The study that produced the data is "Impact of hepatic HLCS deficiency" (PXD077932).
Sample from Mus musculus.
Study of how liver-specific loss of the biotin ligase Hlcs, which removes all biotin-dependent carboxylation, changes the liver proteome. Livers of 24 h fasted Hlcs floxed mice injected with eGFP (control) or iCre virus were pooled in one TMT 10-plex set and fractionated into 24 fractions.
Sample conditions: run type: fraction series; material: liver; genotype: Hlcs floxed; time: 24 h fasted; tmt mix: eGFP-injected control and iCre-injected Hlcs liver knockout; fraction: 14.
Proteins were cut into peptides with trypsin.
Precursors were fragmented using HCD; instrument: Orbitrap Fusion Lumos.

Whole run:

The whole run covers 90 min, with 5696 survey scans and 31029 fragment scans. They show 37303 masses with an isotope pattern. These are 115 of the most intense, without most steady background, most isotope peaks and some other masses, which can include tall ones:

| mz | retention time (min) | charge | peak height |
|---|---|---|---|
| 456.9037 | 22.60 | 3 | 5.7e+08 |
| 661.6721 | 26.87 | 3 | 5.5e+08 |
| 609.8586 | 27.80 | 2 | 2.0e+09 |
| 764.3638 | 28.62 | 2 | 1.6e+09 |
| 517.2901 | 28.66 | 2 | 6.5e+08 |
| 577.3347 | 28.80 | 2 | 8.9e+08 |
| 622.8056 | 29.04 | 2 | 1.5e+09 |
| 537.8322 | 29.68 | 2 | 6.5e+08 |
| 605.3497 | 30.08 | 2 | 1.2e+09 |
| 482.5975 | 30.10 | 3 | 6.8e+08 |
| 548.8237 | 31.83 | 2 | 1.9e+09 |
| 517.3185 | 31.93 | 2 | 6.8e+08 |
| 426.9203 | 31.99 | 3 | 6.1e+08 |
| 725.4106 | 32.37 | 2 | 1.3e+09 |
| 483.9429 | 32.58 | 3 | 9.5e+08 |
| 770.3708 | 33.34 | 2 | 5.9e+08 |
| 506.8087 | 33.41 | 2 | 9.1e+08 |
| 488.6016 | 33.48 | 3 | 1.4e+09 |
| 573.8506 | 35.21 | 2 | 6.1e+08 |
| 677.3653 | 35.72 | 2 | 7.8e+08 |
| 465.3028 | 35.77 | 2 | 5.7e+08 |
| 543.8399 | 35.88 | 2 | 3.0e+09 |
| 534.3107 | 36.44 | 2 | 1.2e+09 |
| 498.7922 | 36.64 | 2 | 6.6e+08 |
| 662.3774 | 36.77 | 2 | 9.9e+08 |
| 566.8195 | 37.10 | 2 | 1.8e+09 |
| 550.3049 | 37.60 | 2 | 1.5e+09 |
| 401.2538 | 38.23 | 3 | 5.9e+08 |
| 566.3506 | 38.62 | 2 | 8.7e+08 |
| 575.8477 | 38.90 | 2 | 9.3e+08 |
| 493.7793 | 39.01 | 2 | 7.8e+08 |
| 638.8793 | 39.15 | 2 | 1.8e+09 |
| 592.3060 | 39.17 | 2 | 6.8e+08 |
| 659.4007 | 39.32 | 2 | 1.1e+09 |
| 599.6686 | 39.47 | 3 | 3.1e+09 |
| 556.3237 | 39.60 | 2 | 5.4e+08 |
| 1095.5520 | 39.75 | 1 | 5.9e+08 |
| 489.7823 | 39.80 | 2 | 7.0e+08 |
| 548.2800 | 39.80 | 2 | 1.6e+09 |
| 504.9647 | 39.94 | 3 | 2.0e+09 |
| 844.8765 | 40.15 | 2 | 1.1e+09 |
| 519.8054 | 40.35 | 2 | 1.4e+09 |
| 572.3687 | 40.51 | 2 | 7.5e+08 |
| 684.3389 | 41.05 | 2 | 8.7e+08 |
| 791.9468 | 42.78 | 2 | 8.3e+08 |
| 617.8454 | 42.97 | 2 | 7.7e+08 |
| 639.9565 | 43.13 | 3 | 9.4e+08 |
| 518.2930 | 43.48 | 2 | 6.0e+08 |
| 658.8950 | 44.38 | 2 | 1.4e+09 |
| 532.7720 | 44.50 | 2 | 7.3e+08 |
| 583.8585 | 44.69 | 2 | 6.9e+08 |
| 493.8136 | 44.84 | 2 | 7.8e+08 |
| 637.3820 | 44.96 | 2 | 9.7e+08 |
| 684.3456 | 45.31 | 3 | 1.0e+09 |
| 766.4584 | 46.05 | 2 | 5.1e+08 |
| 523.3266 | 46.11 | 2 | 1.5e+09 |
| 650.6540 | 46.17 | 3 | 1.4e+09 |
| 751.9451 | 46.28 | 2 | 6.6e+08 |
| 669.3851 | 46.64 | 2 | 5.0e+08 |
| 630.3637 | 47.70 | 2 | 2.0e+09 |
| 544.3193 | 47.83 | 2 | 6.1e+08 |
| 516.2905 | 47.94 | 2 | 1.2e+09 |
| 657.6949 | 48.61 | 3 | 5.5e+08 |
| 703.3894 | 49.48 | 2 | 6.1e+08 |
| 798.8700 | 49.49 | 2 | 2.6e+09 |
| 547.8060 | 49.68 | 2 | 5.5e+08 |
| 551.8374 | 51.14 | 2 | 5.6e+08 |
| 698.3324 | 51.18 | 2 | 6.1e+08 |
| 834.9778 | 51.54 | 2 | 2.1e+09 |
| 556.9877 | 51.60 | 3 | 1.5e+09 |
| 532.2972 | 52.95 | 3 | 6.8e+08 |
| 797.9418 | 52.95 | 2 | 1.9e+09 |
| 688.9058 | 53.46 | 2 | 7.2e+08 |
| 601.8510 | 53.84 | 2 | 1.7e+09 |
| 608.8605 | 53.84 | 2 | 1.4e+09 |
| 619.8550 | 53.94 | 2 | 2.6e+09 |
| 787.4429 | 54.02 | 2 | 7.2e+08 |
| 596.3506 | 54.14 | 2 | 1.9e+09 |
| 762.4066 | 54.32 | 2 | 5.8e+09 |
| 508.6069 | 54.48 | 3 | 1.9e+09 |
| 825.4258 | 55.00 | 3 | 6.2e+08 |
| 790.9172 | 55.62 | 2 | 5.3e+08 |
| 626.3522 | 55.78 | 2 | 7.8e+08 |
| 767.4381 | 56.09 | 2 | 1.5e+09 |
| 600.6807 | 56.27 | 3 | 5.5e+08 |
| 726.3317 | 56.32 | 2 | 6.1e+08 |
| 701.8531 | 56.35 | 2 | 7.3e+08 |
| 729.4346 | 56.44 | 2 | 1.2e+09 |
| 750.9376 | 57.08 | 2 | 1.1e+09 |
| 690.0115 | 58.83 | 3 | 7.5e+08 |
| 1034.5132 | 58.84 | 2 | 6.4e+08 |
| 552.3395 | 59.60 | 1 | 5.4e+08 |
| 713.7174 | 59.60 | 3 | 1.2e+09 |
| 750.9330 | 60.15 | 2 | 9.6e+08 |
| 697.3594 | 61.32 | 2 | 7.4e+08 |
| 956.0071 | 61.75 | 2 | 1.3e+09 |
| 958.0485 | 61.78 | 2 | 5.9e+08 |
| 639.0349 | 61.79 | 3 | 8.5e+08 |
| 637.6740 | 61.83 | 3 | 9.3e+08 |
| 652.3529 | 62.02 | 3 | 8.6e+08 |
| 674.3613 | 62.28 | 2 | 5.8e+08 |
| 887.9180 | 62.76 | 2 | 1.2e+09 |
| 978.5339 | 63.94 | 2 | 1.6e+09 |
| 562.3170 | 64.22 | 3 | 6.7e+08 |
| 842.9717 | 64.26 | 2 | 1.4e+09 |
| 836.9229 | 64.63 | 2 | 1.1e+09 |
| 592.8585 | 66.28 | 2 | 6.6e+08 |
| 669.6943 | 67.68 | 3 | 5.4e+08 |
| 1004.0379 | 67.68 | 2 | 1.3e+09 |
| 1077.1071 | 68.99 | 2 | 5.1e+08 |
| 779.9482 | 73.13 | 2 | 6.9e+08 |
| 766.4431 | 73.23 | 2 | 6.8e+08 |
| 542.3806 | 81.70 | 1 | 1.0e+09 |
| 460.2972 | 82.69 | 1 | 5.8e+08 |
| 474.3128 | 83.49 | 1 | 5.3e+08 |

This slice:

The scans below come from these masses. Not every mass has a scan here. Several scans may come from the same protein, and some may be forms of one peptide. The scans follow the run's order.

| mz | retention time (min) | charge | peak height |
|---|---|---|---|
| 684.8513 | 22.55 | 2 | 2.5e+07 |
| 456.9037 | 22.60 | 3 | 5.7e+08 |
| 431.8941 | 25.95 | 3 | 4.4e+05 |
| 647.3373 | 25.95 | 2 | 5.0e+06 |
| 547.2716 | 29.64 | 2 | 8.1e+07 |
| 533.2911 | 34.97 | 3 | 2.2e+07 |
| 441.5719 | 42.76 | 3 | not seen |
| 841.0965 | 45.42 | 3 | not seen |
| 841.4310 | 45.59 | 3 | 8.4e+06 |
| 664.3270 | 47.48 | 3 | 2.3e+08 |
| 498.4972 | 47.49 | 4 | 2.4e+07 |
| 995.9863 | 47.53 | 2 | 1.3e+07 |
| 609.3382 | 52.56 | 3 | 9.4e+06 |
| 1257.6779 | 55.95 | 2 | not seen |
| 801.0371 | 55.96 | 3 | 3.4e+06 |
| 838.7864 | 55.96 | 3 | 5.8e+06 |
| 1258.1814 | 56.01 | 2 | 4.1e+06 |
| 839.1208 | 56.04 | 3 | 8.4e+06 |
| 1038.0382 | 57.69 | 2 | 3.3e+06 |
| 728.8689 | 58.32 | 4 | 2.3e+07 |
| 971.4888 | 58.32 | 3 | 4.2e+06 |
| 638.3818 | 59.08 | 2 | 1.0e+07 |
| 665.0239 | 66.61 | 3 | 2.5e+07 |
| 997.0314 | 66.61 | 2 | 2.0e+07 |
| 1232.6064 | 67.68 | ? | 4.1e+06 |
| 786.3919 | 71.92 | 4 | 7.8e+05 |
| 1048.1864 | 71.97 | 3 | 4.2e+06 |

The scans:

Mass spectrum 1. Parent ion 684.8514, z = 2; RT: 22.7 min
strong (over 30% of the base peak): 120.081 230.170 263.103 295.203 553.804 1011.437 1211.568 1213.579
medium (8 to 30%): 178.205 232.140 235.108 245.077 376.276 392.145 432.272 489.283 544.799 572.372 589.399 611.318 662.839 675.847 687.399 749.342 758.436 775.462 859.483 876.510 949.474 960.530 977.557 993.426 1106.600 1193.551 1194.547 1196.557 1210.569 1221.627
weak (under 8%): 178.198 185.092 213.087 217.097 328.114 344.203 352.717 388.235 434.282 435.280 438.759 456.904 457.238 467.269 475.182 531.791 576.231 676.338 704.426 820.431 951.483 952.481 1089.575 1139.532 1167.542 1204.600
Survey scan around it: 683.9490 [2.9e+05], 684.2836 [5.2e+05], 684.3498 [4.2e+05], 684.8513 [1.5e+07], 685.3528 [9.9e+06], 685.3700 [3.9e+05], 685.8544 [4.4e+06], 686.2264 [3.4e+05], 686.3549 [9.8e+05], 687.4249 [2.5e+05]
Peptide: FDETTADGRK[TMT6plex]
Reliability: very high
Protein: Fatty acid-binding protein 5 (Fabp5, Q05816)
Annotation: imm(F) (120.081); cleaved tag (230.170); a2 (235.108); internal DE (245.077); b2 (263.103); y1 (376.276); y5²⁺ (388.235); b3 (392.145); y6²⁺ (438.759); b4-H2O (475.182); y7²⁺ (489.283); y8-H2O²⁺ (544.799); y8²⁺ (553.804); y3-NH3 (572.372); b5-H2O (576.231); y3 (589.399); y9²⁺ (611.318); p-H2O²⁺ (675.847); p-NH3²⁺ (676.338); y4-NH3 (687.399); y4 (704.426); y5-NH3 (758.436); y5 (775.462); y6-NH3 (859.483); y6 (876.510); y7-NH3 (960.530); y7 (977.557); b9 (993.426); y8-NH3 (1089.575); y8 (1106.600); y9-NH3 (1204.600); y9 (1221.627)

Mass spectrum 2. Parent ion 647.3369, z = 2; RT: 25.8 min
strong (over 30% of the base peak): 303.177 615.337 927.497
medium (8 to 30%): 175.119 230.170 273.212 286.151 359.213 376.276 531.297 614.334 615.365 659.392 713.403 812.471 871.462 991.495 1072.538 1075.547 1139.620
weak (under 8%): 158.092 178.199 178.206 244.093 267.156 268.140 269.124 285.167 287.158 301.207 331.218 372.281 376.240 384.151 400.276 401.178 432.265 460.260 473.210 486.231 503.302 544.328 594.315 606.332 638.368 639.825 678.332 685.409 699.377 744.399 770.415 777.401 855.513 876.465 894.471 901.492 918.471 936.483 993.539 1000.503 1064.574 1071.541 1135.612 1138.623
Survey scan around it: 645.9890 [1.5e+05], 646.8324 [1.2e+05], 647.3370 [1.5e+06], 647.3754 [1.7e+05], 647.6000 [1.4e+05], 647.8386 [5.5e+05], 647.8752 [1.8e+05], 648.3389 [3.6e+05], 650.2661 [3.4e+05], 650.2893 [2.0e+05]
Peptide: [TMT6plex]-ETAM[Oxidation]VVDQR
Reliability: very high
Protein: D-glutamate cyclase, mitochondrial (Dglucy, Q8BH86)
Annotation: y1-NH3 (158.092); y1 (175.119); cleaved tag (230.170); y2-H2O (285.167); y2-NH3 (286.151); y2 (303.177); a1 (331.218); b1 (359.213); y3-NH3 (401.178); a2 (432.265); b2 (460.260); a3 (503.302); b3 (531.297); b4-CH4SO (614.334); p-CH4SO²⁺ (615.337); b4 (678.332); y6-CH4SO (699.377); b5-CH4SO (713.403); y7-CH4SO (770.415); b5 (777.401); b6-CH4SO (812.471); y8-CH4SO (871.462); b6 (876.465); b7-CH4SO (927.497); b7 (991.495)

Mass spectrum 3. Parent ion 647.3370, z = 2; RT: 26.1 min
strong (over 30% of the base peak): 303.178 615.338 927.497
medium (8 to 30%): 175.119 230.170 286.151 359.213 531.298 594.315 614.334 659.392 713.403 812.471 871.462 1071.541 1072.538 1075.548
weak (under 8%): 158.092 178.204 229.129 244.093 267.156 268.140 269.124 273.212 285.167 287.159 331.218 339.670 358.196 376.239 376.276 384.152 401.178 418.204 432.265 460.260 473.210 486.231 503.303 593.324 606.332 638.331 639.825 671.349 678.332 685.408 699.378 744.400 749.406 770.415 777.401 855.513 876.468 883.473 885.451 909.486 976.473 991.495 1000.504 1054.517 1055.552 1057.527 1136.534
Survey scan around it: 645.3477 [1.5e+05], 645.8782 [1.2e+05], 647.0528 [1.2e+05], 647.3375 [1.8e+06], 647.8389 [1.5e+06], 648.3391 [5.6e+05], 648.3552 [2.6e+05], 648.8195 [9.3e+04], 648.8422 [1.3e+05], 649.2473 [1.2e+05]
The same precursor as scan 2 and at about the same time. Shared peaks include scan 2's b2, b3, b4, b5, b6, b7, y1 and y2.
Peptide: [TMT6plex]-ETAM[Oxidation]VVDQR
Reliability: very high
Protein: D-glutamate cyclase, mitochondrial (Dglucy, Q8BH86)
Annotation: y1-NH3 (158.092); y1 (175.119); cleaved tag (230.170); y2-H2O (285.167); y2-NH3 (286.151); y2 (303.178); a1 (331.218); b1 (359.213); y3-NH3 (401.178); y3 (418.204); a2 (432.265); b2 (460.260); a3 (503.303); b3 (531.298); b4-CH4SO (614.334); p-CH4SO²⁺ (615.338); p-H2O²⁺ (638.331); b4 (678.332); y6-CH4SO (699.378); b5-CH4SO (713.403); a5 (749.406); y7-CH4SO (770.415); b5 (777.401); b6-CH4SO (812.471); y8-CH4SO (871.462); b6 (876.468); b7-CH4SO (927.497); b7 (991.495); b8-CH4SO (1055.552)

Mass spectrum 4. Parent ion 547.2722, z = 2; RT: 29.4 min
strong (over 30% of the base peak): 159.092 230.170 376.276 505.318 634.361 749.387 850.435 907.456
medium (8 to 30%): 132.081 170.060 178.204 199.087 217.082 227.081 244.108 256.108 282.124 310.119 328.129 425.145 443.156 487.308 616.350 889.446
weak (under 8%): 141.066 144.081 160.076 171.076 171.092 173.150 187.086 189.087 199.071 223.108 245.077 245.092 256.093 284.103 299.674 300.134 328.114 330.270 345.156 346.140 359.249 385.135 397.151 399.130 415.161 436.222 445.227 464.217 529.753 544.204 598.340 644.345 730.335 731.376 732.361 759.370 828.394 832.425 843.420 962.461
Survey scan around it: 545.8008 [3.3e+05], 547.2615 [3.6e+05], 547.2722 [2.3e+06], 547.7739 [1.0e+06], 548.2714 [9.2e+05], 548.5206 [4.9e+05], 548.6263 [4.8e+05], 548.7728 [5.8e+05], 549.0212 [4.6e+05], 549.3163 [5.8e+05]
Peptide: WGTDEEK[TMT6plex]
Reliability: very high
Protein: Annexin A5 (Anxa5, P48036)
Annotation: imm(W) (159.092); internal TD-CO (189.087); internal TD-H2O (199.071); internal TD (217.082); cleaved tag (230.170); b2 (244.108); internal DE (245.077); b3 (345.156); y1-NH3 (359.249); y1 (376.276); y6-H2O²⁺ (445.227); y2-H2O (487.308); y2 (505.318); y3-H2O (616.350); y3 (634.361); y4-H2O (731.376); y4-NH3 (732.361); y4 (749.387); y5-H2O (832.425); y5 (850.435); y6-H2O (889.446); y6 (907.456)

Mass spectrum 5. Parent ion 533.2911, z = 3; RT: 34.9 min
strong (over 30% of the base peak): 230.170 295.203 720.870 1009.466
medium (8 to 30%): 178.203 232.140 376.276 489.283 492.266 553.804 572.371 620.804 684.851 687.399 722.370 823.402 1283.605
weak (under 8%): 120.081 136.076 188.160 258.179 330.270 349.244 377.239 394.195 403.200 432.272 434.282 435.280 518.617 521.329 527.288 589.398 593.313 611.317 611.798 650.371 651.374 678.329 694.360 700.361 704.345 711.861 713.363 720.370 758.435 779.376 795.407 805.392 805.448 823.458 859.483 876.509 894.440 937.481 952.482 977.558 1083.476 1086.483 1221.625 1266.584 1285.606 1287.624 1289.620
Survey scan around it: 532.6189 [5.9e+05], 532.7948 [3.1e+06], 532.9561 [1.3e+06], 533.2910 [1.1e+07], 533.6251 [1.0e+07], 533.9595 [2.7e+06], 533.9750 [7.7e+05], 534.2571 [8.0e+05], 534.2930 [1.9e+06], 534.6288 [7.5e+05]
Against scan 1, this peptide measures about 229.16 Da heavier. Shared peaks include that scan's y1, y3, y6, y7, y7²⁺, y8²⁺, y9 and y9²⁺. Shifted by that mass: that scan's b2 to 492.266.
Peptide: [TMT6plex]-FDETTADGRK[TMT6plex]
Reliability: very high
Protein: Fatty acid-binding protein 5 (Fabp5, Q05816)
Annotation: imm(F) (120.081); cleaved tag (230.170); y2-NH3²⁺ (258.179); y3²⁺ (295.203); a1 (349.244); y1 (376.276); b1 (377.239); y7²⁺ (489.283); b2 (492.266); p-H2O³⁺ (527.288); y8²⁺ (553.804); y3-NH3 (572.371); y3 (589.398); a3 (593.313); y9²⁺ (611.317); b9²⁺ (611.798); y4-NH3 (687.399); b4-H2O (704.345); y5-NH3 (758.435); a5 (795.407); b5-H2O (805.392); b5 (823.402); y6-NH3 (859.483); y6 (876.509); b6 (894.440); y7 (977.558); b7 (1009.466); y9 (1221.625)

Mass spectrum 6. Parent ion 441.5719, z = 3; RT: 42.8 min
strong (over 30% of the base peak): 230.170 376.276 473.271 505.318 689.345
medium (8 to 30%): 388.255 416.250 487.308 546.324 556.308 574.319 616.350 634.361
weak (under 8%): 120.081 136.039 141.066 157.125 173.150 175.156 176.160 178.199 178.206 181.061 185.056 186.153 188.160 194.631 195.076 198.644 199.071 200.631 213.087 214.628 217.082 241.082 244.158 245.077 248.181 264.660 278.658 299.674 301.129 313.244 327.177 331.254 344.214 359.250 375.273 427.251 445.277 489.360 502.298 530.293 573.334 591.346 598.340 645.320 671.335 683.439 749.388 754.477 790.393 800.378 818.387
Relative to scan 4, the neutral mass is about 229.16 Da heavier. The peaks in common include that scan's y1, y2, y3 and y4. Moved by the same mass: scan 4's b2 to 473.271, b3 to 574.319.
Peptide: [TMT6plex]-WGTDEEK[TMT6plex]
Reliability: very high
Protein: Annexin A5 (Anxa5, P48036)
Annotation: internal TD-H2O (199.071); internal TD (217.082); cleaved tag (230.170); y2-H2O²⁺ (244.158); internal DE (245.077); y1-NH3 (359.250); y1 (376.276); a1 (388.255); b1 (416.250); a2 (445.277); b2 (473.271); y2-H2O (487.308); y2 (505.318); a3 (546.324); b3-H2O (556.308); b3 (574.319); y3-H2O (616.350); y3 (634.361); b4-H2O (671.335); b4 (689.345); y4 (749.388); a5 (790.393); b5-H2O (800.378); b5 (818.387)

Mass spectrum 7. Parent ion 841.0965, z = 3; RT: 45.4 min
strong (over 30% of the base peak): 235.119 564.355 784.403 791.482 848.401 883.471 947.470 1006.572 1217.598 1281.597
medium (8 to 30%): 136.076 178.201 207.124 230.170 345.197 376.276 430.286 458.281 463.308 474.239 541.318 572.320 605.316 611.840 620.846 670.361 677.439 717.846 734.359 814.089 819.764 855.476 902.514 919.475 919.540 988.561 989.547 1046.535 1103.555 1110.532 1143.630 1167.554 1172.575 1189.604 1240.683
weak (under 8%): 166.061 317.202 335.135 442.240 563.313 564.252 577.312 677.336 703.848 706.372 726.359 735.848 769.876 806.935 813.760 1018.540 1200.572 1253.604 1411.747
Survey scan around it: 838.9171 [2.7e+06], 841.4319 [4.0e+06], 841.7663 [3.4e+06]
Peptide: [TMT6plex]-DLM[Oxidation]ENVYGNPHSQNITSK[TMT6plex]
Reliability: very high
Protein: Molybdenum cofactor sulfurase (Mocos, Q14CH1)
Annotation: imm(Y) (136.076); internal PH-CO (207.124); cleaved tag (230.170); internal PH (235.119); a1 (317.202); internal YGN (335.135); b1 (345.197); y1 (376.276); a2 (430.286); b2 (458.281); y2 (463.308); b3-CH4SO (541.318); y8-H2O²⁺ (563.313); internal PHSQN (564.252); y3 (564.355); y8²⁺ (572.320); b3 (605.316); y9-H2O²⁺ (611.840); y9²⁺ (620.846); b4-CH4SO (670.361); internal PHSQNI (677.336); y4 (677.439); y11²⁺ (706.372); b4 (734.359); b5-CH4SO (784.403); y5 (791.482); p-CH4SO³⁺ (819.764); b5 (848.401); b6-CH4SO (883.471); y6-NH3 (902.514); a6 (919.475); y6 (919.540); b6 (947.470); y7-H2O (988.561); y7-NH3 (989.547); y7 (1006.572); b7-CH4SO (1046.535); b8-CH4SO (1103.555); b7 (1110.532); y8 (1143.630); b8 (1167.554); b9-CH4SO (1217.598); y9 (1240.683); a9 (1253.604); b9 (1281.597); y11 (1411.747)

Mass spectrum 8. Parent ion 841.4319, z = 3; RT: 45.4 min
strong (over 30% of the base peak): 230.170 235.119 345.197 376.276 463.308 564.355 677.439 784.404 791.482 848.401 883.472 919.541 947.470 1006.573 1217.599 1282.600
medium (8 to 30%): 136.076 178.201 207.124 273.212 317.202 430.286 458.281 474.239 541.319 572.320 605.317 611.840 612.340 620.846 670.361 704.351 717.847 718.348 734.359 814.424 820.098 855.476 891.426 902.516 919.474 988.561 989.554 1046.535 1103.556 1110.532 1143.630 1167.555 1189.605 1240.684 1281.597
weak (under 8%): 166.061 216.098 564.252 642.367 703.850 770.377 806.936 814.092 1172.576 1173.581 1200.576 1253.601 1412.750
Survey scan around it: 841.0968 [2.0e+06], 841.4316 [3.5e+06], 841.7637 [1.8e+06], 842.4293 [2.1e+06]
Peptide: [TMT6plex]-DLM[Oxidation]ENVYGNPHSQNITSK[TMT6plex] isolated at M+1
Reliability: very high
Protein: Molybdenum cofactor sulfurase (Mocos, Q14CH1)
Annotation: imm(Y) (136.076); internal PH-CO (207.124); internal SQ (216.098); cleaved tag (230.170); internal PH (235.119); a1 (317.202); b1 (345.197); y1 (376.276); a2 (430.286); b2 (458.281); y2 (463.308); b3-CH4SO (541.319); internal PHSQN (564.252); y3 (564.355); y8²⁺ (572.320); b3 (605.317); y9-H2O²⁺ (611.840); y9-H2O²⁺+i (612.340); y9²⁺ (620.846); b4-CH4SO (670.361); y4 (677.439); b4 (734.359); b5-CH4SO (784.404); y5 (791.482); b5 (848.401); b6-CH4SO (883.472); y6-NH3 (902.516); a6 (919.474); y6 (919.541); b6 (947.470); y7-H2O (988.561); y7-NH3 (989.554); y7 (1006.573); b7-CH4SO (1046.535); b8-CH4SO (1103.556); b7 (1110.532); y8 (1143.630); b8 (1167.555); b9-CH4SO (1217.599); y9 (1240.684); a9 (1253.601); b9 (1281.597); b9+i (1282.600)

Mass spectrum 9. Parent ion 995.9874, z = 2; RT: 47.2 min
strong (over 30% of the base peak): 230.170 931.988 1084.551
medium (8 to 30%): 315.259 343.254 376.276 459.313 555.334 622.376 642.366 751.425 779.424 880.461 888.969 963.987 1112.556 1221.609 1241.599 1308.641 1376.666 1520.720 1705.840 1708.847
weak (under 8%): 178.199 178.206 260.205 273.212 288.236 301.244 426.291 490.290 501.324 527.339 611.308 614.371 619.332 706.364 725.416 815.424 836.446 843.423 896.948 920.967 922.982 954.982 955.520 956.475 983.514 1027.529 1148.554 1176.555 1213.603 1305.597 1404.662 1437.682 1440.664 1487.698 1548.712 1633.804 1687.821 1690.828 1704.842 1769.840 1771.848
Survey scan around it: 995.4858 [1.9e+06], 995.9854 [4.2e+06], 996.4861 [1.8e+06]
Peptide: [TMT6plex]-LM[Oxidation]ESHGFEEYM[Oxidation]K[TMT6plex]
Reliability: high
Protein: Fatty acid-binding protein 5 (Fabp5, Q05816)
Annotation: cleaved tag (230.170); a1 (315.259); b1 (343.254); y1 (376.276); b2-CH4SO (426.291); y2-CH4SO (459.313); b2 (490.290); b3-CH4SO (555.334); b3 (619.332); y3-CH4SO (622.376); b4-CH4SO (642.366); b4 (706.364); b5-CH4SO (779.424); y4 (815.424); b6-CH4SO (836.446); b5 (843.423); y5-CH4SO (880.461); p-CH4SO²⁺ (963.987); b7-CH4SO (983.514); y6-CH4SO (1027.529); y7-CH4SO (1084.551); b8-CH4SO (1112.556); y7 (1148.554); b8 (1176.555); y8-CH4SO (1221.609); b9-CH4SO (1241.599); b9 (1305.597); y9-CH4SO (1308.641); b10-CH4SO (1404.662); y10-CH4SO (1437.682)

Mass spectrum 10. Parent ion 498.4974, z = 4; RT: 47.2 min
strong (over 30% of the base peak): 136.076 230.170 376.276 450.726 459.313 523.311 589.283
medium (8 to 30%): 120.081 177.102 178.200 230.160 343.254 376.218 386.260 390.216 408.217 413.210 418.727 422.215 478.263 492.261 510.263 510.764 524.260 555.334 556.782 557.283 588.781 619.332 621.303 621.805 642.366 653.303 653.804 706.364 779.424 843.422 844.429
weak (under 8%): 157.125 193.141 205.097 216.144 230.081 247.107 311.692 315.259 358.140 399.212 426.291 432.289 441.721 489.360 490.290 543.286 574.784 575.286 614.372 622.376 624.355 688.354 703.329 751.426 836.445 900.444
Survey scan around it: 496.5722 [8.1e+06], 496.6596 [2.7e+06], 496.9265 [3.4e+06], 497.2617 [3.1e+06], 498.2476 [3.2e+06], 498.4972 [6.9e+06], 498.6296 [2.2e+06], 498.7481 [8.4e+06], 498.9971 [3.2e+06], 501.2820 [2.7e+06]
Same neutral mass as scan 9, at another charge and at about the same time. Shared peaks include that scan's b1, b2, b3, b4, b5 and y1.
Peptide: [TMT6plex]-LM[Oxidation]ESHGFEEYM[Oxidation]K[TMT6plex]
Reliability: very high
Protein: Fatty acid-binding protein 5 (Fabp5, Q05816)
Annotation: imm(F) (120.081); imm(Y) (136.076); internal GF-CO (177.102); internal GF (205.097); cleaved tag (230.170); a1 (315.259); b1 (343.254); y1 (376.276); b5-H2O²⁺ (413.210); b5²⁺ (422.215); b2-CH4SO (426.291); b6-H2O²⁺ (441.721); b6²⁺ (450.726); y2-CH4SO (459.313); b2 (490.290); y2 (523.311); b7²⁺ (524.260); b3-CH4SO (555.334); y7²⁺ (574.784); y7²⁺+i (575.286); b8²⁺ (588.781); b8²⁺+i (589.283); b3 (619.332); y3-CH4SO (622.376); b4-CH4SO (642.366); b9²⁺ (653.303); b4-H2O (688.354); b4 (706.364); b5-CH4SO (779.424); b6-CH4SO (836.445); b5 (843.422); b5+i (844.429); b6 (900.444)

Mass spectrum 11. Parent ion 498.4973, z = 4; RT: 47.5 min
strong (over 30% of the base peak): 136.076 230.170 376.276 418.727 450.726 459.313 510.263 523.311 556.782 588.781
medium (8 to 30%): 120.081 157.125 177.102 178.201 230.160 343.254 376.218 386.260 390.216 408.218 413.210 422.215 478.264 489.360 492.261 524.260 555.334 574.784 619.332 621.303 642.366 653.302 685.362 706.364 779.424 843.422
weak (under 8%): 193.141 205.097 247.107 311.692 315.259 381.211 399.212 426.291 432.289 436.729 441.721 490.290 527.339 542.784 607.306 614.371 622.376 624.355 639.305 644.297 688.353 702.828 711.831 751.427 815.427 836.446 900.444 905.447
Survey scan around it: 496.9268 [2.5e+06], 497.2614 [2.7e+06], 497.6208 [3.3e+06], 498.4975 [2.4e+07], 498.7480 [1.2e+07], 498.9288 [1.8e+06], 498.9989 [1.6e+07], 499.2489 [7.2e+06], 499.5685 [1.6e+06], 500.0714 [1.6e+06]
Same neutral mass as scan 9, in a different charge state and at about the same time. Recurring here: that scan's b1, b2, b3, b4, b5 and y1.
Peptide: [TMT6plex]-LM[Oxidation]ESHGFEEYM[Oxidation]K[TMT6plex]
Reliability: very high
Protein: Fatty acid-binding protein 5 (Fabp5, Q05816)
Annotation: imm(F) (120.081); imm(Y) (136.076); internal GF-CO (177.102); internal GF (205.097); cleaved tag (230.170); a1 (315.259); b1 (343.254); y1 (376.276); b5-H2O²⁺ (413.210); b5²⁺ (422.215); b2-CH4SO (426.291); b6-H2O²⁺ (441.721); b6²⁺ (450.726); y2-CH4SO (459.313); b2 (490.290); y2 (523.311); b7²⁺ (524.260); b3-CH4SO (555.334); y7²⁺ (574.784); b8²⁺ (588.781); b3 (619.332); y3-CH4SO (622.376); b4-CH4SO (642.366); b9-H2O²⁺ (644.297); b9²⁺ (653.302); b4-H2O (688.353); b4 (706.364); b5-CH4SO (779.424); a5 (815.427); b6-CH4SO (836.446); b5 (843.422); b6 (900.444)

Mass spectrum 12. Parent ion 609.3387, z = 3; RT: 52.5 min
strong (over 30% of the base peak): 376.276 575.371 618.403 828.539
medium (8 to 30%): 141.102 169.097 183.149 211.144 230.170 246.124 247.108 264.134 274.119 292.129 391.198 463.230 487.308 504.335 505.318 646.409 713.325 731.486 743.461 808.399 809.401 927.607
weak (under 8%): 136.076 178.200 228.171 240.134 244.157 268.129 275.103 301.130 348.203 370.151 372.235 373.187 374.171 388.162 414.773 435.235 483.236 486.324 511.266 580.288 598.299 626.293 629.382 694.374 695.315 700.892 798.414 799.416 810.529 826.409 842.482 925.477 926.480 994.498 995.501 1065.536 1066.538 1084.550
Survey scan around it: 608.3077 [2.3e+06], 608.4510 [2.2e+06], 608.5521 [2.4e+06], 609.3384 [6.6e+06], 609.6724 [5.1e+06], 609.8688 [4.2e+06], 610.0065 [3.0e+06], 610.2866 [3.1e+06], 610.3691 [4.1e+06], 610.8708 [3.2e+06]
Peptide: DPLHYSIVSAPAAQK[TMT6plex]
Reliability: very high
Protein: D-glutamate cyclase, mitochondrial (Dglucy, Q8BH86)
Annotation: imm(Y) (136.076); cleaved tag (230.170); internal APA (240.134); y2-NH3²⁺ (244.157); internal PLH (348.203); internal HYS-H2O (370.151); y5²⁺ (372.235); y1 (376.276); internal HYS (388.162); a4 (435.235); b4 (463.230); y2-H2O (486.324); y2-NH3 (487.308); y2 (504.335); internal PLHY (511.266); y3 (575.371); a5 (598.299); b5 (626.293); y4-NH3 (629.382); y4 (646.409); b6-H2O (695.315); b6 (713.325); y5 (743.461); a7 (798.414); a7+i (799.416); b7-H2O (808.399); b7 (826.409); b8 (925.477); b8+i (926.480); b9-H2O (994.498); b10-H2O (1065.536)

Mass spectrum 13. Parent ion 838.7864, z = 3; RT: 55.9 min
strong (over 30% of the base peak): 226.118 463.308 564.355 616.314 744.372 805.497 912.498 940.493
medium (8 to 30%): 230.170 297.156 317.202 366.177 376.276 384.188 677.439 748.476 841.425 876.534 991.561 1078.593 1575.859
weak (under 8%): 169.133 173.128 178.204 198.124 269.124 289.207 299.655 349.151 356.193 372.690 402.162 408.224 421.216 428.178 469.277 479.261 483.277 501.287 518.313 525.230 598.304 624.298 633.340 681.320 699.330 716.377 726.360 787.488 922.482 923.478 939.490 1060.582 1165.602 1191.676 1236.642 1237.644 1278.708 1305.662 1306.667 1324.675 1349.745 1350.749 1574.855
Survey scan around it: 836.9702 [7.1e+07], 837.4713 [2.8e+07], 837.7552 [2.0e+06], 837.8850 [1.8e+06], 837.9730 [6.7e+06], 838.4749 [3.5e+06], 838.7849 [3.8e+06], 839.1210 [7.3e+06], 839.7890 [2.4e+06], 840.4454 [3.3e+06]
Peptide: [TMT6plex]-SPSDQPVPQASISDAGALTSK[TMT6plex]
Reliability: very high
Protein: Molybdenum cofactor sulfurase (Mocos, Q14CH1)
Annotation: internal QP-CO (198.124); internal QP (226.118); cleaved tag (230.170); a1 (289.207); internal PQA (297.156); b1 (317.202); y1 (376.276); internal PQAS (384.188); internal PSDQ (428.178); y2 (463.308); b3-H2O (483.277); b3 (501.287); internal PSDQP (525.230); y3 (564.355); b4-H2O (598.304); b4 (616.314); internal PSDQPV (624.298); y4 (677.439); a5 (716.377); b5-H2O (726.360); b5 (744.372); y5 (748.476); y6-H2O (787.488); y6 (805.497); b6 (841.425); y7 (876.534); a7 (912.498); b7-H2O (922.482); b7 (940.493); y8 (991.561); y9-H2O (1060.582); y9 (1078.593); b9 (1165.602); y10 (1191.676); b10 (1236.642); b10+i (1237.644); y11 (1278.708); b11-H2O (1305.662); b11-H2O+i (1306.667); y12 (1349.745); y12+i (1350.749); y14 (1574.855); y14+i (1575.859)

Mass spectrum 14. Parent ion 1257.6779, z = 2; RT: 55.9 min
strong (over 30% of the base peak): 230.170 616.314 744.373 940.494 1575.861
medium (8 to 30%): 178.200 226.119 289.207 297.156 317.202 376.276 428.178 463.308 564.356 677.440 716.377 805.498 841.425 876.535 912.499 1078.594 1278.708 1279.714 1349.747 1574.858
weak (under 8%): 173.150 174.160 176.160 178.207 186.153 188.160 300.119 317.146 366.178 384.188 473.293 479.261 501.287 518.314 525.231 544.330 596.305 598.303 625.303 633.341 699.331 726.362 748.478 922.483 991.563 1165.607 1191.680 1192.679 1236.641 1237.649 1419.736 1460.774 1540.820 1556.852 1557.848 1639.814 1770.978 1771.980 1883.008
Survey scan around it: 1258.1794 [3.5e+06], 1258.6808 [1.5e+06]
The same neutral mass as scan 13, in a different charge state and at about the same time. The peaks in common include scan 13's y6, y7, y8, y9, y10, y11, y12 and y14.
Peptide: [TMT6plex]-SPSDQPVPQASISDAGALTSK[TMT6plex]
Reliability: very high
Protein: Molybdenum cofactor sulfurase (Mocos, Q14CH1)
Annotation: internal QP (226.119); cleaved tag (230.170); a1 (289.207); internal PQA (297.156); internal PSD (300.119); b1 (317.202); y1 (376.276); internal PQAS (384.188); internal PSDQ (428.178); y2 (463.308); a3 (473.293); b3 (501.287); internal PSDQP (525.231); y3 (564.356); b4-H2O (598.303); b4 (616.314); y4 (677.440); a5 (716.377); b5-H2O (726.362); b5 (744.373); y5 (748.478); y6 (805.498); b6 (841.425); y7 (876.535); a7 (912.499); b7-H2O (922.483); b7 (940.494); y8 (991.563); y9 (1078.594); b9 (1165.607); y10 (1191.680); y10+i (1192.679); b10 (1236.641); y11 (1278.708); y11+i (1279.714); y12 (1349.747); b12-NH3 (1419.736); y13-NH3 (1460.774); y14-H2O (1556.852); y14-H2O+i (1557.848); y14 (1574.858); y14+i (1575.861); y16 (1770.978)

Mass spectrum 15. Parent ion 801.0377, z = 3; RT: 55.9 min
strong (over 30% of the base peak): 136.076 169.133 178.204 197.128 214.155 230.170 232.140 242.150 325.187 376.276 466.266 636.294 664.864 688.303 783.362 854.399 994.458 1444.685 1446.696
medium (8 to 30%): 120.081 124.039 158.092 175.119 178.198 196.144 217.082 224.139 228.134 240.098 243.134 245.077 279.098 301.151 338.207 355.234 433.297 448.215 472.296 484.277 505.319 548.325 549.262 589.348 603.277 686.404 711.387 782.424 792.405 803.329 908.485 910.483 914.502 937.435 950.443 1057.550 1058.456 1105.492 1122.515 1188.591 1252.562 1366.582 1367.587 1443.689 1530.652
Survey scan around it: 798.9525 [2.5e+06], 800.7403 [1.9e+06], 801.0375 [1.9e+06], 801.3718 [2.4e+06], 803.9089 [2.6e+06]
Peptide: QLIEPVQYDEQGM[Oxidation]AFSTSEGR
Reliability: very high
Protein: Small ribosomal subunit protein uS9m (Mrps9, Q9D7N3)
Annotation: imm(F) (120.081); imm(Y) (136.076); y1-NH3 (158.092); y1 (175.119); a2 (214.155); b2-H2O (224.139); y2 (232.140); b2 (242.150); internal PVQ (325.187); b3-NH3 (338.207); b3 (355.234); y4 (448.215); b4-H2O (466.266); b4 (484.277); y5 (549.262); internal PVQYD (603.277); y6 (636.294); y7 (783.362); y8 (854.399); y9-CH4SO (937.435); y10-CH4SO (994.458); y10 (1058.456); y11-CH4SO (1122.515); y13-CH4SO (1366.582); y13-CH4SO+i (1367.587)

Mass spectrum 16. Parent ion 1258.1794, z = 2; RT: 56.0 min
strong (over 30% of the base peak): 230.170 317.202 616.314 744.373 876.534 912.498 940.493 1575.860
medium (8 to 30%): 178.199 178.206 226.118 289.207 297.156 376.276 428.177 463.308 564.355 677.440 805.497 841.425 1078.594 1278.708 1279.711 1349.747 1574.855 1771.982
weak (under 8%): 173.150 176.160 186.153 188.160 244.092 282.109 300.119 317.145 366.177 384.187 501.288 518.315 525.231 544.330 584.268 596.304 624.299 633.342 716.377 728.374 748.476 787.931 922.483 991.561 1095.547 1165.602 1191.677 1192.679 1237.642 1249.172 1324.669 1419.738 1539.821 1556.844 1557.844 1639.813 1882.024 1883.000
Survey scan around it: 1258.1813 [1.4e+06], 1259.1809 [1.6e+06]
Peptide: [TMT6plex]-SPSDQPVPQASISDAGALTSK[TMT6plex] isolated at M+1
Reliability: very high
Protein: Molybdenum cofactor sulfurase (Mocos, Q14CH1)
Annotation: internal QP (226.118); cleaved tag (230.170); internal DQ (244.092); internal PSD-H2O (282.109); a1 (289.207); internal PQA (297.156); internal PSD (300.119); b1 (317.202); y1 (376.276); internal PQAS (384.187); internal PSDQ (428.177); y2 (463.308); b3 (501.288); internal PSDQP (525.231); y3 (564.355); b4 (616.314); internal PSDQPV (624.299); y4 (677.440); a5 (716.377); b5 (744.373); y5 (748.476); y14²⁺ (787.931); y6 (805.497); b6 (841.425); y7 (876.534); a7 (912.498); b7-H2O (922.483); b7 (940.493); y8 (991.561); y9 (1078.594); b9 (1165.602); y10 (1191.677); y10+i (1192.679); p-NH3²⁺ (1249.172); y11 (1278.708); y11+i (1279.711); y12 (1349.747); b12-NH3 (1419.738); y14-H2O (1556.844); y14-NH3 (1557.844); y14 (1574.855); y14+i (1575.860); y17-NH3 (1882.024)

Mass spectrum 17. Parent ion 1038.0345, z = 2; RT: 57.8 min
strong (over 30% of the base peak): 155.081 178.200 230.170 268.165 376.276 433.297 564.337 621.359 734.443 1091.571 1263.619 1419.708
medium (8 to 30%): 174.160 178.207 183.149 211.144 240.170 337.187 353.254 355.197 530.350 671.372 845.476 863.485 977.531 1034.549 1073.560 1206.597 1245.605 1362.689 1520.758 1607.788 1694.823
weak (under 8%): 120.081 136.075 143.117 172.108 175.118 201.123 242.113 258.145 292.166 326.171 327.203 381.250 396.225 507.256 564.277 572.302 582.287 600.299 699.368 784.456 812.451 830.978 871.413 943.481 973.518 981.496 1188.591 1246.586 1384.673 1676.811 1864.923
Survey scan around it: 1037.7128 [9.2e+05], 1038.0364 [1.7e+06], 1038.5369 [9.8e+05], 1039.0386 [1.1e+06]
Peptide: IPGISSTGVGDGGNELGMGK[TMT6plex]
Reliability: very high
Protein: D-glutamate cyclase, mitochondrial (Dglucy, Q8BH86)
Annotation: internal PG (155.081); a2 (183.149); internal IS (201.123); b2 (211.144); cleaved tag (230.170); a3 (240.170); internal GIS (258.145); b3 (268.165); a4 (353.254); internal PGIS (355.197); y1 (376.276); b4 (381.250); y2 (433.297); y3 (564.337); y4 (621.359); y5 (734.443); a9 (784.456); b9 (812.451); y6-H2O (845.476); y6 (863.485); y7 (977.531); y19²⁺ (981.496); y8 (1034.549); y9-H2O (1073.560); y9 (1091.571); y10-H2O (1188.591); y10 (1206.597); y11-H2O (1245.605); y11-NH3 (1246.586); y11 (1263.619); y12 (1362.689); y13 (1419.708); y14 (1520.758); y15 (1607.788); y16-H2O (1676.811); y16 (1694.823); y18 (1864.923)

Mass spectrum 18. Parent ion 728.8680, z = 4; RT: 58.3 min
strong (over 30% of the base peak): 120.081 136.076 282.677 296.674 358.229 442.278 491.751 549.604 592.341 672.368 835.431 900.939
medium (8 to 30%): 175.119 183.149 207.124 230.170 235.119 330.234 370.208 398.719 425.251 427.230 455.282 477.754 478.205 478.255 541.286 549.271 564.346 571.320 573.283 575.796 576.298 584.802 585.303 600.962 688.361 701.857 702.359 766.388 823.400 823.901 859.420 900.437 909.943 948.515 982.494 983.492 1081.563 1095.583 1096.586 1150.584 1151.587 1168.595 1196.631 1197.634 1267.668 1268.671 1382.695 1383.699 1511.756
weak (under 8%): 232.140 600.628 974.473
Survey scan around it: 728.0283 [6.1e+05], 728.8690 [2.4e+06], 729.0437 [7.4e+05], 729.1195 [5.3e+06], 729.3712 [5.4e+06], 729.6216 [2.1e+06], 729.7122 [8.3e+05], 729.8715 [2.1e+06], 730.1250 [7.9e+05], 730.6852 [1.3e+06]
Peptide: [TMT6plex]-QPHFGGEVSPHQDATFLYTEPLGR
Reliability: very high
Protein: Phytanoyl-CoA dioxygenase domain-containing protein 1 (Phyhd1, Q9DB26)
Annotation: imm(F) (120.081); imm(Y) (136.076); y1 (175.119); internal PH-CO (207.124); cleaved tag (230.170); y2 (232.140); internal PH (235.119); b3²⁺ (296.674); a1 (330.234); b1 (358.229); b4²⁺ (370.208); b5²⁺ (398.719); y4-NH3 (425.251); b6²⁺ (427.230); y4 (442.278); b2 (455.282); internal PHQD (478.205); b7²⁺ (491.751); b8²⁺ (541.286); b13³⁺ (549.271); b13³⁺+i (549.604); a3 (564.346); y5 (571.320); b9-H2O²⁺ (575.796); b9-H2O²⁺+i (576.298); b9²⁺ (584.802); b9²⁺+i (585.303); b3 (592.341); y6 (672.368); b11²⁺ (701.857); b11²⁺+i (702.359); b13²⁺ (823.400); y7 (835.431); b15-H2O²⁺ (900.437); y8 (948.515); b7 (982.494); b7+i (983.492); b8 (1081.563); y9 (1095.583); y9+i (1096.586); b9-H2O (1150.584); b9-H2O+i (1151.587); b9 (1168.595); y10 (1196.631); y10+i (1197.634); y11 (1267.668); y11+i (1268.671); y12 (1382.695); y12+i (1383.699)

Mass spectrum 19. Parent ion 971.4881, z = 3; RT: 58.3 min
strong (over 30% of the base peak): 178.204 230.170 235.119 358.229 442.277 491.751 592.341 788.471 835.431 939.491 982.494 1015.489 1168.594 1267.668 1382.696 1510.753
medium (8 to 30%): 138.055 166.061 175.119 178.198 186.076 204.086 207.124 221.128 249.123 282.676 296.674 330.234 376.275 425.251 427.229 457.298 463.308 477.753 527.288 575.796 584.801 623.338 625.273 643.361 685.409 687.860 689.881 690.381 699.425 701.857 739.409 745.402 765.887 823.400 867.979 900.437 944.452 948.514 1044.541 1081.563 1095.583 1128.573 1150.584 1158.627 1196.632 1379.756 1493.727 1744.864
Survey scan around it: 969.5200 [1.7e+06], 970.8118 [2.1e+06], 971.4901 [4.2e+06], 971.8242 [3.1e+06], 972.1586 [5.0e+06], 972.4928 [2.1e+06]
Same neutral mass as scan 18, at another charge and at about the same time. Recurring here: scan 18's y1, y4, y7, y8, y9, y10, y11 and y12.
Peptide: [TMT6plex]-QPHFGGEVSPHQDATFLYTEPLGR
Reliability: very high
Protein: Phytanoyl-CoA dioxygenase domain-containing protein 1 (Phyhd1, Q9DB26)
Annotation: y1 (175.119); internal PH-CO (207.124); internal TF-CO (221.128); cleaved tag (230.170); internal PH (235.119); internal TF (249.123); b3²⁺ (296.674); a1 (330.234); b1 (358.229); y4-NH3 (425.251); b6²⁺ (427.229); y4 (442.277); b7²⁺ (491.751); b9-H2O²⁺ (575.796); b9²⁺ (584.801); b3 (592.341); internal PHFGGE (625.273); b11²⁺ (701.857); b4 (739.409); b12²⁺ (765.887); b13²⁺ (823.400); y7 (835.431); b15-H2O²⁺ (900.437); y8 (948.514); b7 (982.494); b8 (1081.563); y9 (1095.583); b9-H2O (1150.584); b9 (1168.594); y10 (1196.632); y11 (1267.668); y12 (1382.696); y13-NH3 (1493.727); y13 (1510.753); y15 (1744.864)

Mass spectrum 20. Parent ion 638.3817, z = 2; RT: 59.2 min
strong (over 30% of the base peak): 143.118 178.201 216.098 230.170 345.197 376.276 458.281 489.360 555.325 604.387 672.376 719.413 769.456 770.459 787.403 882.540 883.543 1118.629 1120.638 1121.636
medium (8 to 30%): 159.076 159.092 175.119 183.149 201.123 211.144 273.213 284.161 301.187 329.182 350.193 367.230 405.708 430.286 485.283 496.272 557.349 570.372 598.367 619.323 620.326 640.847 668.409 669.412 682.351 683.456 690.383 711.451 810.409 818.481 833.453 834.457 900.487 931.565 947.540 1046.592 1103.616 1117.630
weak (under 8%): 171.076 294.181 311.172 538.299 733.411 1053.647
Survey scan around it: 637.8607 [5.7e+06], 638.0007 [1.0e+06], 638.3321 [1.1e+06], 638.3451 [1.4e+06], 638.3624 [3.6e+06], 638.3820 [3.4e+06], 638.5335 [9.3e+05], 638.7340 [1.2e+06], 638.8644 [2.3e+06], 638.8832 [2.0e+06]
Peptide: [TMT6plex]-DLVDDLK[TMT6plex]
Reliability: very high
Protein: Annexin A5 (Anxa5, P48036)
Annotation: cleaved tag (230.170); b1 (345.197); y1 (376.276); a2 (430.286); b2 (458.281); y2 (489.360); b3 (557.349); y3 (604.387); b4 (672.376); y4 (719.413); b5 (787.403); y5 (818.481); b6 (900.487); y6 (931.565)

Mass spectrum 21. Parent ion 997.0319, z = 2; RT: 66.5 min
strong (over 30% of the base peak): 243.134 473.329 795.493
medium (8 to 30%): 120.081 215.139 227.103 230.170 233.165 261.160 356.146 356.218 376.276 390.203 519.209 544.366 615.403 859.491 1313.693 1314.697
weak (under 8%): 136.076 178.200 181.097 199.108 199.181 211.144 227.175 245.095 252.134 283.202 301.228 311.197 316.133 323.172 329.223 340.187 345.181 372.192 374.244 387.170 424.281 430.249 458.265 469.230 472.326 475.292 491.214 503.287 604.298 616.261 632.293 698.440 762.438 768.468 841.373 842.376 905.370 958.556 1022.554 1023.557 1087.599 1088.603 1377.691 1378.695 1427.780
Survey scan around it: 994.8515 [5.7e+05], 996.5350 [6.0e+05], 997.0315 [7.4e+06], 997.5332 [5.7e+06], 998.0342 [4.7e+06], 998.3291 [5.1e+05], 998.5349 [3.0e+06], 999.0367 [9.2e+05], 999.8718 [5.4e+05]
Peptide: LELFLPEEYPM[Oxidation]AAPK[TMT6plex]
Reliability: very high
Protein: Ubiquitin-conjugating enzyme E2 N (Ube2n, P61089)
Annotation: imm(F) (120.081); imm(Y) (136.076); internal PE-CO (199.108); internal LP (211.144); a2 (215.139); internal PE (227.103); cleaved tag (230.170); internal LF-CO (233.165); b2 (243.134); internal PM[Oxidation] (245.095); internal LF (261.160); internal PM[Oxidation]A (316.133); internal LPE (340.187); internal PEE (356.146); b3 (356.218); internal ELF-H2O (372.192); internal LFL (374.244); y1 (376.276); internal PM[Oxidation]AA (387.170); internal ELF (390.203); internal LPEE (469.230); y2 (473.329); a4 (475.292); b4 (503.287); internal PEEY (519.209); y3 (544.366); y4 (615.403); internal PEEYP (616.261); y5-CH4SO (698.440); y5 (762.438); y6-CH4SO (795.493); y6 (859.491); y7-CH4SO (958.556); y7 (1022.554); y7+i (1023.557); y8-CH4SO (1087.599); y8-CH4SO+i (1088.603); y10-CH4SO (1313.693); y10 (1377.691)

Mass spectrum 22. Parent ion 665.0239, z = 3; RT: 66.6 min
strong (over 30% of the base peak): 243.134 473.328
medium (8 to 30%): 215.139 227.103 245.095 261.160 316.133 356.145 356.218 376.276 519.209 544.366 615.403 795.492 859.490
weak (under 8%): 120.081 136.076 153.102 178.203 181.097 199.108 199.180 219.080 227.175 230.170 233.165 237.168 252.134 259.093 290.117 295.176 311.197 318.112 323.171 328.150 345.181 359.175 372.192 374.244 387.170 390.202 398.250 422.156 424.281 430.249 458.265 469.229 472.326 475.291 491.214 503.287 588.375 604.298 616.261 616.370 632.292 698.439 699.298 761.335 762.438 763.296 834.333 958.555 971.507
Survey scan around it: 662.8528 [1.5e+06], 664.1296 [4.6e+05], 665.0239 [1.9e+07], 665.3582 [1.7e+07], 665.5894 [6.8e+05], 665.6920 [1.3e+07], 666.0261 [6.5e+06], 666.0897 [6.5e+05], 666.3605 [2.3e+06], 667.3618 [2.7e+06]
Same neutral mass as scan 21, in a different charge state and at about the same time. Shared peaks include scan 21's b3, b4, y1, y2, y3, y4, y5 and y6.
Peptide: LELFLPEEYPM[Oxidation]AAPK[TMT6plex]
Reliability: very high
Protein: Ubiquitin-conjugating enzyme E2 N (Ube2n, P61089)
Annotation: imm(F) (120.081); imm(Y) (136.076); internal PE-CO (199.108); a2 (215.139); internal M[Oxidation]A (219.080); internal PE (227.103); cleaved tag (230.170); internal LF-CO (233.165); y2²⁺ (237.168); b2 (243.134); internal PM[Oxidation] (245.095); internal EE (259.093); internal LF (261.160); internal M[Oxidation]AA (290.117); internal PM[Oxidation]A (316.133); internal PEE (356.145); b3 (356.218); internal ELF-H2O (372.192); internal LFL (374.244); y1 (376.276); internal PM[Oxidation]AA (387.170); internal ELF (390.202); y6-CH4SO²⁺ (398.250); internal EEY (422.156); y6²⁺ (430.249); internal LPEE (469.229); y2 (473.328); a4 (475.291); b4 (503.287); internal PEEY (519.209); y3 (544.366); a5 (588.375); y4 (615.403); internal PEEYP (616.261); b5 (616.370); y5-CH4SO (698.439); y5 (762.438); internal PEEYPM[Oxidation] (763.296); y6-CH4SO (795.492); y6 (859.490); y7-CH4SO (958.555); b8 (971.507)

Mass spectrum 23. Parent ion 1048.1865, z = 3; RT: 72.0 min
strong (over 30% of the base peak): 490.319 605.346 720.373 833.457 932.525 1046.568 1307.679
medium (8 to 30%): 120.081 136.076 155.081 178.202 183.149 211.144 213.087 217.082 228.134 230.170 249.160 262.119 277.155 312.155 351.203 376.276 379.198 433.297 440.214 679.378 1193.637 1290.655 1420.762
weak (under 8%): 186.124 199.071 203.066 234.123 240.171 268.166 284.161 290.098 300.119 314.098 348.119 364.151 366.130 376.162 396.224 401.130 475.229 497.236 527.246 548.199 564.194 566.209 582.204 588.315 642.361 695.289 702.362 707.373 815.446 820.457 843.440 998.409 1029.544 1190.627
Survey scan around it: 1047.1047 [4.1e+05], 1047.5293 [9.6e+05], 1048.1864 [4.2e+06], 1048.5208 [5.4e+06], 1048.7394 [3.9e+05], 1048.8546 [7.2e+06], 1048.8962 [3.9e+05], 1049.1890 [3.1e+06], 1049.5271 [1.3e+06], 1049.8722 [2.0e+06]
Peptide: IYSDSEFSSPDVQGPIINFNVLDDGGK[TMT6plex]
Reliability: very high
Protein: Molybdenum cofactor sulfurase (Mocos, Q14CH1)
Annotation: imm(F) (120.081); imm(Y) (136.076); internal GP (155.081); internal PI-CO (183.149); internal SE-H2O (199.071); internal SD (203.066); internal PI (211.144); internal PD (213.087); internal SE (217.082); internal VQ (228.134); cleaved tag (230.170); internal NF-CO (234.123); a2 (249.160); internal NF (262.119); internal GPI (268.166); b2 (277.155); internal SDS (290.098); internal SPD (300.119); internal PDV (312.155); internal YSD-H2O (348.119); internal SEF (364.151); internal YSD (366.130); internal NFN (376.162); y1 (376.276); internal QGPI (396.224); y2 (433.297); internal PDVQ (440.214); internal NFNV (475.229); y3 (490.319); internal PDVQG (497.236); y4-NH3 (588.315); y4 (605.346); b6 (695.289); y5-H2O (702.362); y5 (720.373); y6-H2O (815.446); y6 (833.457); y7 (932.525); b9-H2O (998.409); y8-NH3 (1029.544); y8 (1046.568); y9 (1193.637); y10-NH3 (1290.655); y10 (1307.679); y11 (1420.762)

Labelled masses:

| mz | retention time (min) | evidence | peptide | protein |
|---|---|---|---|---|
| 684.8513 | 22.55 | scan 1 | FDETTADGRK[TMT6plex] | Fabp5 |
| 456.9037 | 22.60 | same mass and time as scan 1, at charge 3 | FDETTADGRK[TMT6plex] | Fabp5 |
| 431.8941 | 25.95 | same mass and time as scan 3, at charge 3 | [TMT6plex]-ETAM[Oxidation]VVDQR | Dglucy |
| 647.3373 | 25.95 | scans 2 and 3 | [TMT6plex]-ETAM[Oxidation]VVDQR | Dglucy |
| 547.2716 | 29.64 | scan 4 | WGTDEEK[TMT6plex] | Anxa5 |
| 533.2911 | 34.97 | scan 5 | [TMT6plex]-FDETTADGRK[TMT6plex] | Fabp5 |
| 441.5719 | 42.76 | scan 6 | [TMT6plex]-WGTDEEK[TMT6plex] | Anxa5 |
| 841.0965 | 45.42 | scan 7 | [TMT6plex]-DLM[Oxidation]ENVYGNPHSQNITSK[TMT6plex] | Mocos |
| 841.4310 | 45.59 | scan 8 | [TMT6plex]-DLM[Oxidation]ENVYGNPHSQNITSK[TMT6plex] isolated at M+1 | Mocos |
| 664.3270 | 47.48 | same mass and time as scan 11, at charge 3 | [TMT6plex]-LM[Oxidation]ESHGFEEYM[Oxidation]K[TMT6plex] | Fabp5 |
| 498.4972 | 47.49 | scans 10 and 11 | [TMT6plex]-LM[Oxidation]ESHGFEEYM[Oxidation]K[TMT6plex] | Fabp5 |
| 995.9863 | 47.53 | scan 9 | [TMT6plex]-LM[Oxidation]ESHGFEEYM[Oxidation]K[TMT6plex] | Fabp5 |
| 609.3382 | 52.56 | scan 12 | DPLHYSIVSAPAAQK[TMT6plex] | Dglucy |
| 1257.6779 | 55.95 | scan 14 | [TMT6plex]-SPSDQPVPQASISDAGALTSK[TMT6plex] | Mocos |
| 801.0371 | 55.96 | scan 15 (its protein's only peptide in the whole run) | QLIEPVQYDEQGM[Oxidation]AFSTSEGR | Mrps9 (rests on one peptide) |
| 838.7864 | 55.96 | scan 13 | [TMT6plex]-SPSDQPVPQASISDAGALTSK[TMT6plex] | Mocos |
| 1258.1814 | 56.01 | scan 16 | [TMT6plex]-SPSDQPVPQASISDAGALTSK[TMT6plex] isolated at M+1 | Mocos |
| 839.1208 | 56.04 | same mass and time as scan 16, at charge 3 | [TMT6plex]-SPSDQPVPQASISDAGALTSK[TMT6plex] isolated at M+1 | Mocos |
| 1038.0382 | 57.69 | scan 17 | IPGISSTGVGDGGNELGMGK[TMT6plex] | Dglucy |
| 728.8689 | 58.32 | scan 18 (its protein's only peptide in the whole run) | [TMT6plex]-QPHFGGEVSPHQDATFLYTEPLGR | Phyhd1 (rests on one peptide) |
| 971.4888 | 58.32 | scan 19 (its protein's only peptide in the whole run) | [TMT6plex]-QPHFGGEVSPHQDATFLYTEPLGR | Phyhd1 (rests on one peptide) |
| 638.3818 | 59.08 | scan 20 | [TMT6plex]-DLVDDLK[TMT6plex] | Anxa5 |
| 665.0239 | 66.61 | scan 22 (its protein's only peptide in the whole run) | LELFLPEEYPM[Oxidation]AAPK[TMT6plex] | Ube2n (rests on one peptide) |
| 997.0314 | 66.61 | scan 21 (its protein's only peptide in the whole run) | LELFLPEEYPM[Oxidation]AAPK[TMT6plex] | Ube2n (rests on one peptide) |
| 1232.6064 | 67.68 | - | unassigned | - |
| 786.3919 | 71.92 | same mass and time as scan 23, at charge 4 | IYSDSEFSSPDVQGPIINFNVLDDGGK[TMT6plex] | Mocos |
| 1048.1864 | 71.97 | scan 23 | IYSDSEFSSPDVQGPIINFNVLDDGGK[TMT6plex] | Mocos |

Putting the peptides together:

- Scans 1, 5, 9, 10 and 11: 2 peptides of Fatty acid-binding protein 5 (Fabp5, Q05816). These scans cover residues 13-24 and 73-82 of its 135 residues.
- Scans 2, 3, 12 and 17: 3 peptides of D-glutamate cyclase, mitochondrial (Dglucy, Q8BH86). These scans cover residues 281-295, 371-379 and 471-490 of its 617 residues.
- Scans 4, 6 and 20: 2 peptides of Annexin A5 (Anxa5, P48036). These scans cover residues 62-68 and 185-191 of its 319 residues.
- Scans 7, 8, 13, 14, 16 and 23: 3 peptides of Molybdenum cofactor sulfurase (Mocos, Q14CH1). These scans cover residues 71-88, 374-400 and 492-512 of its 862 residues.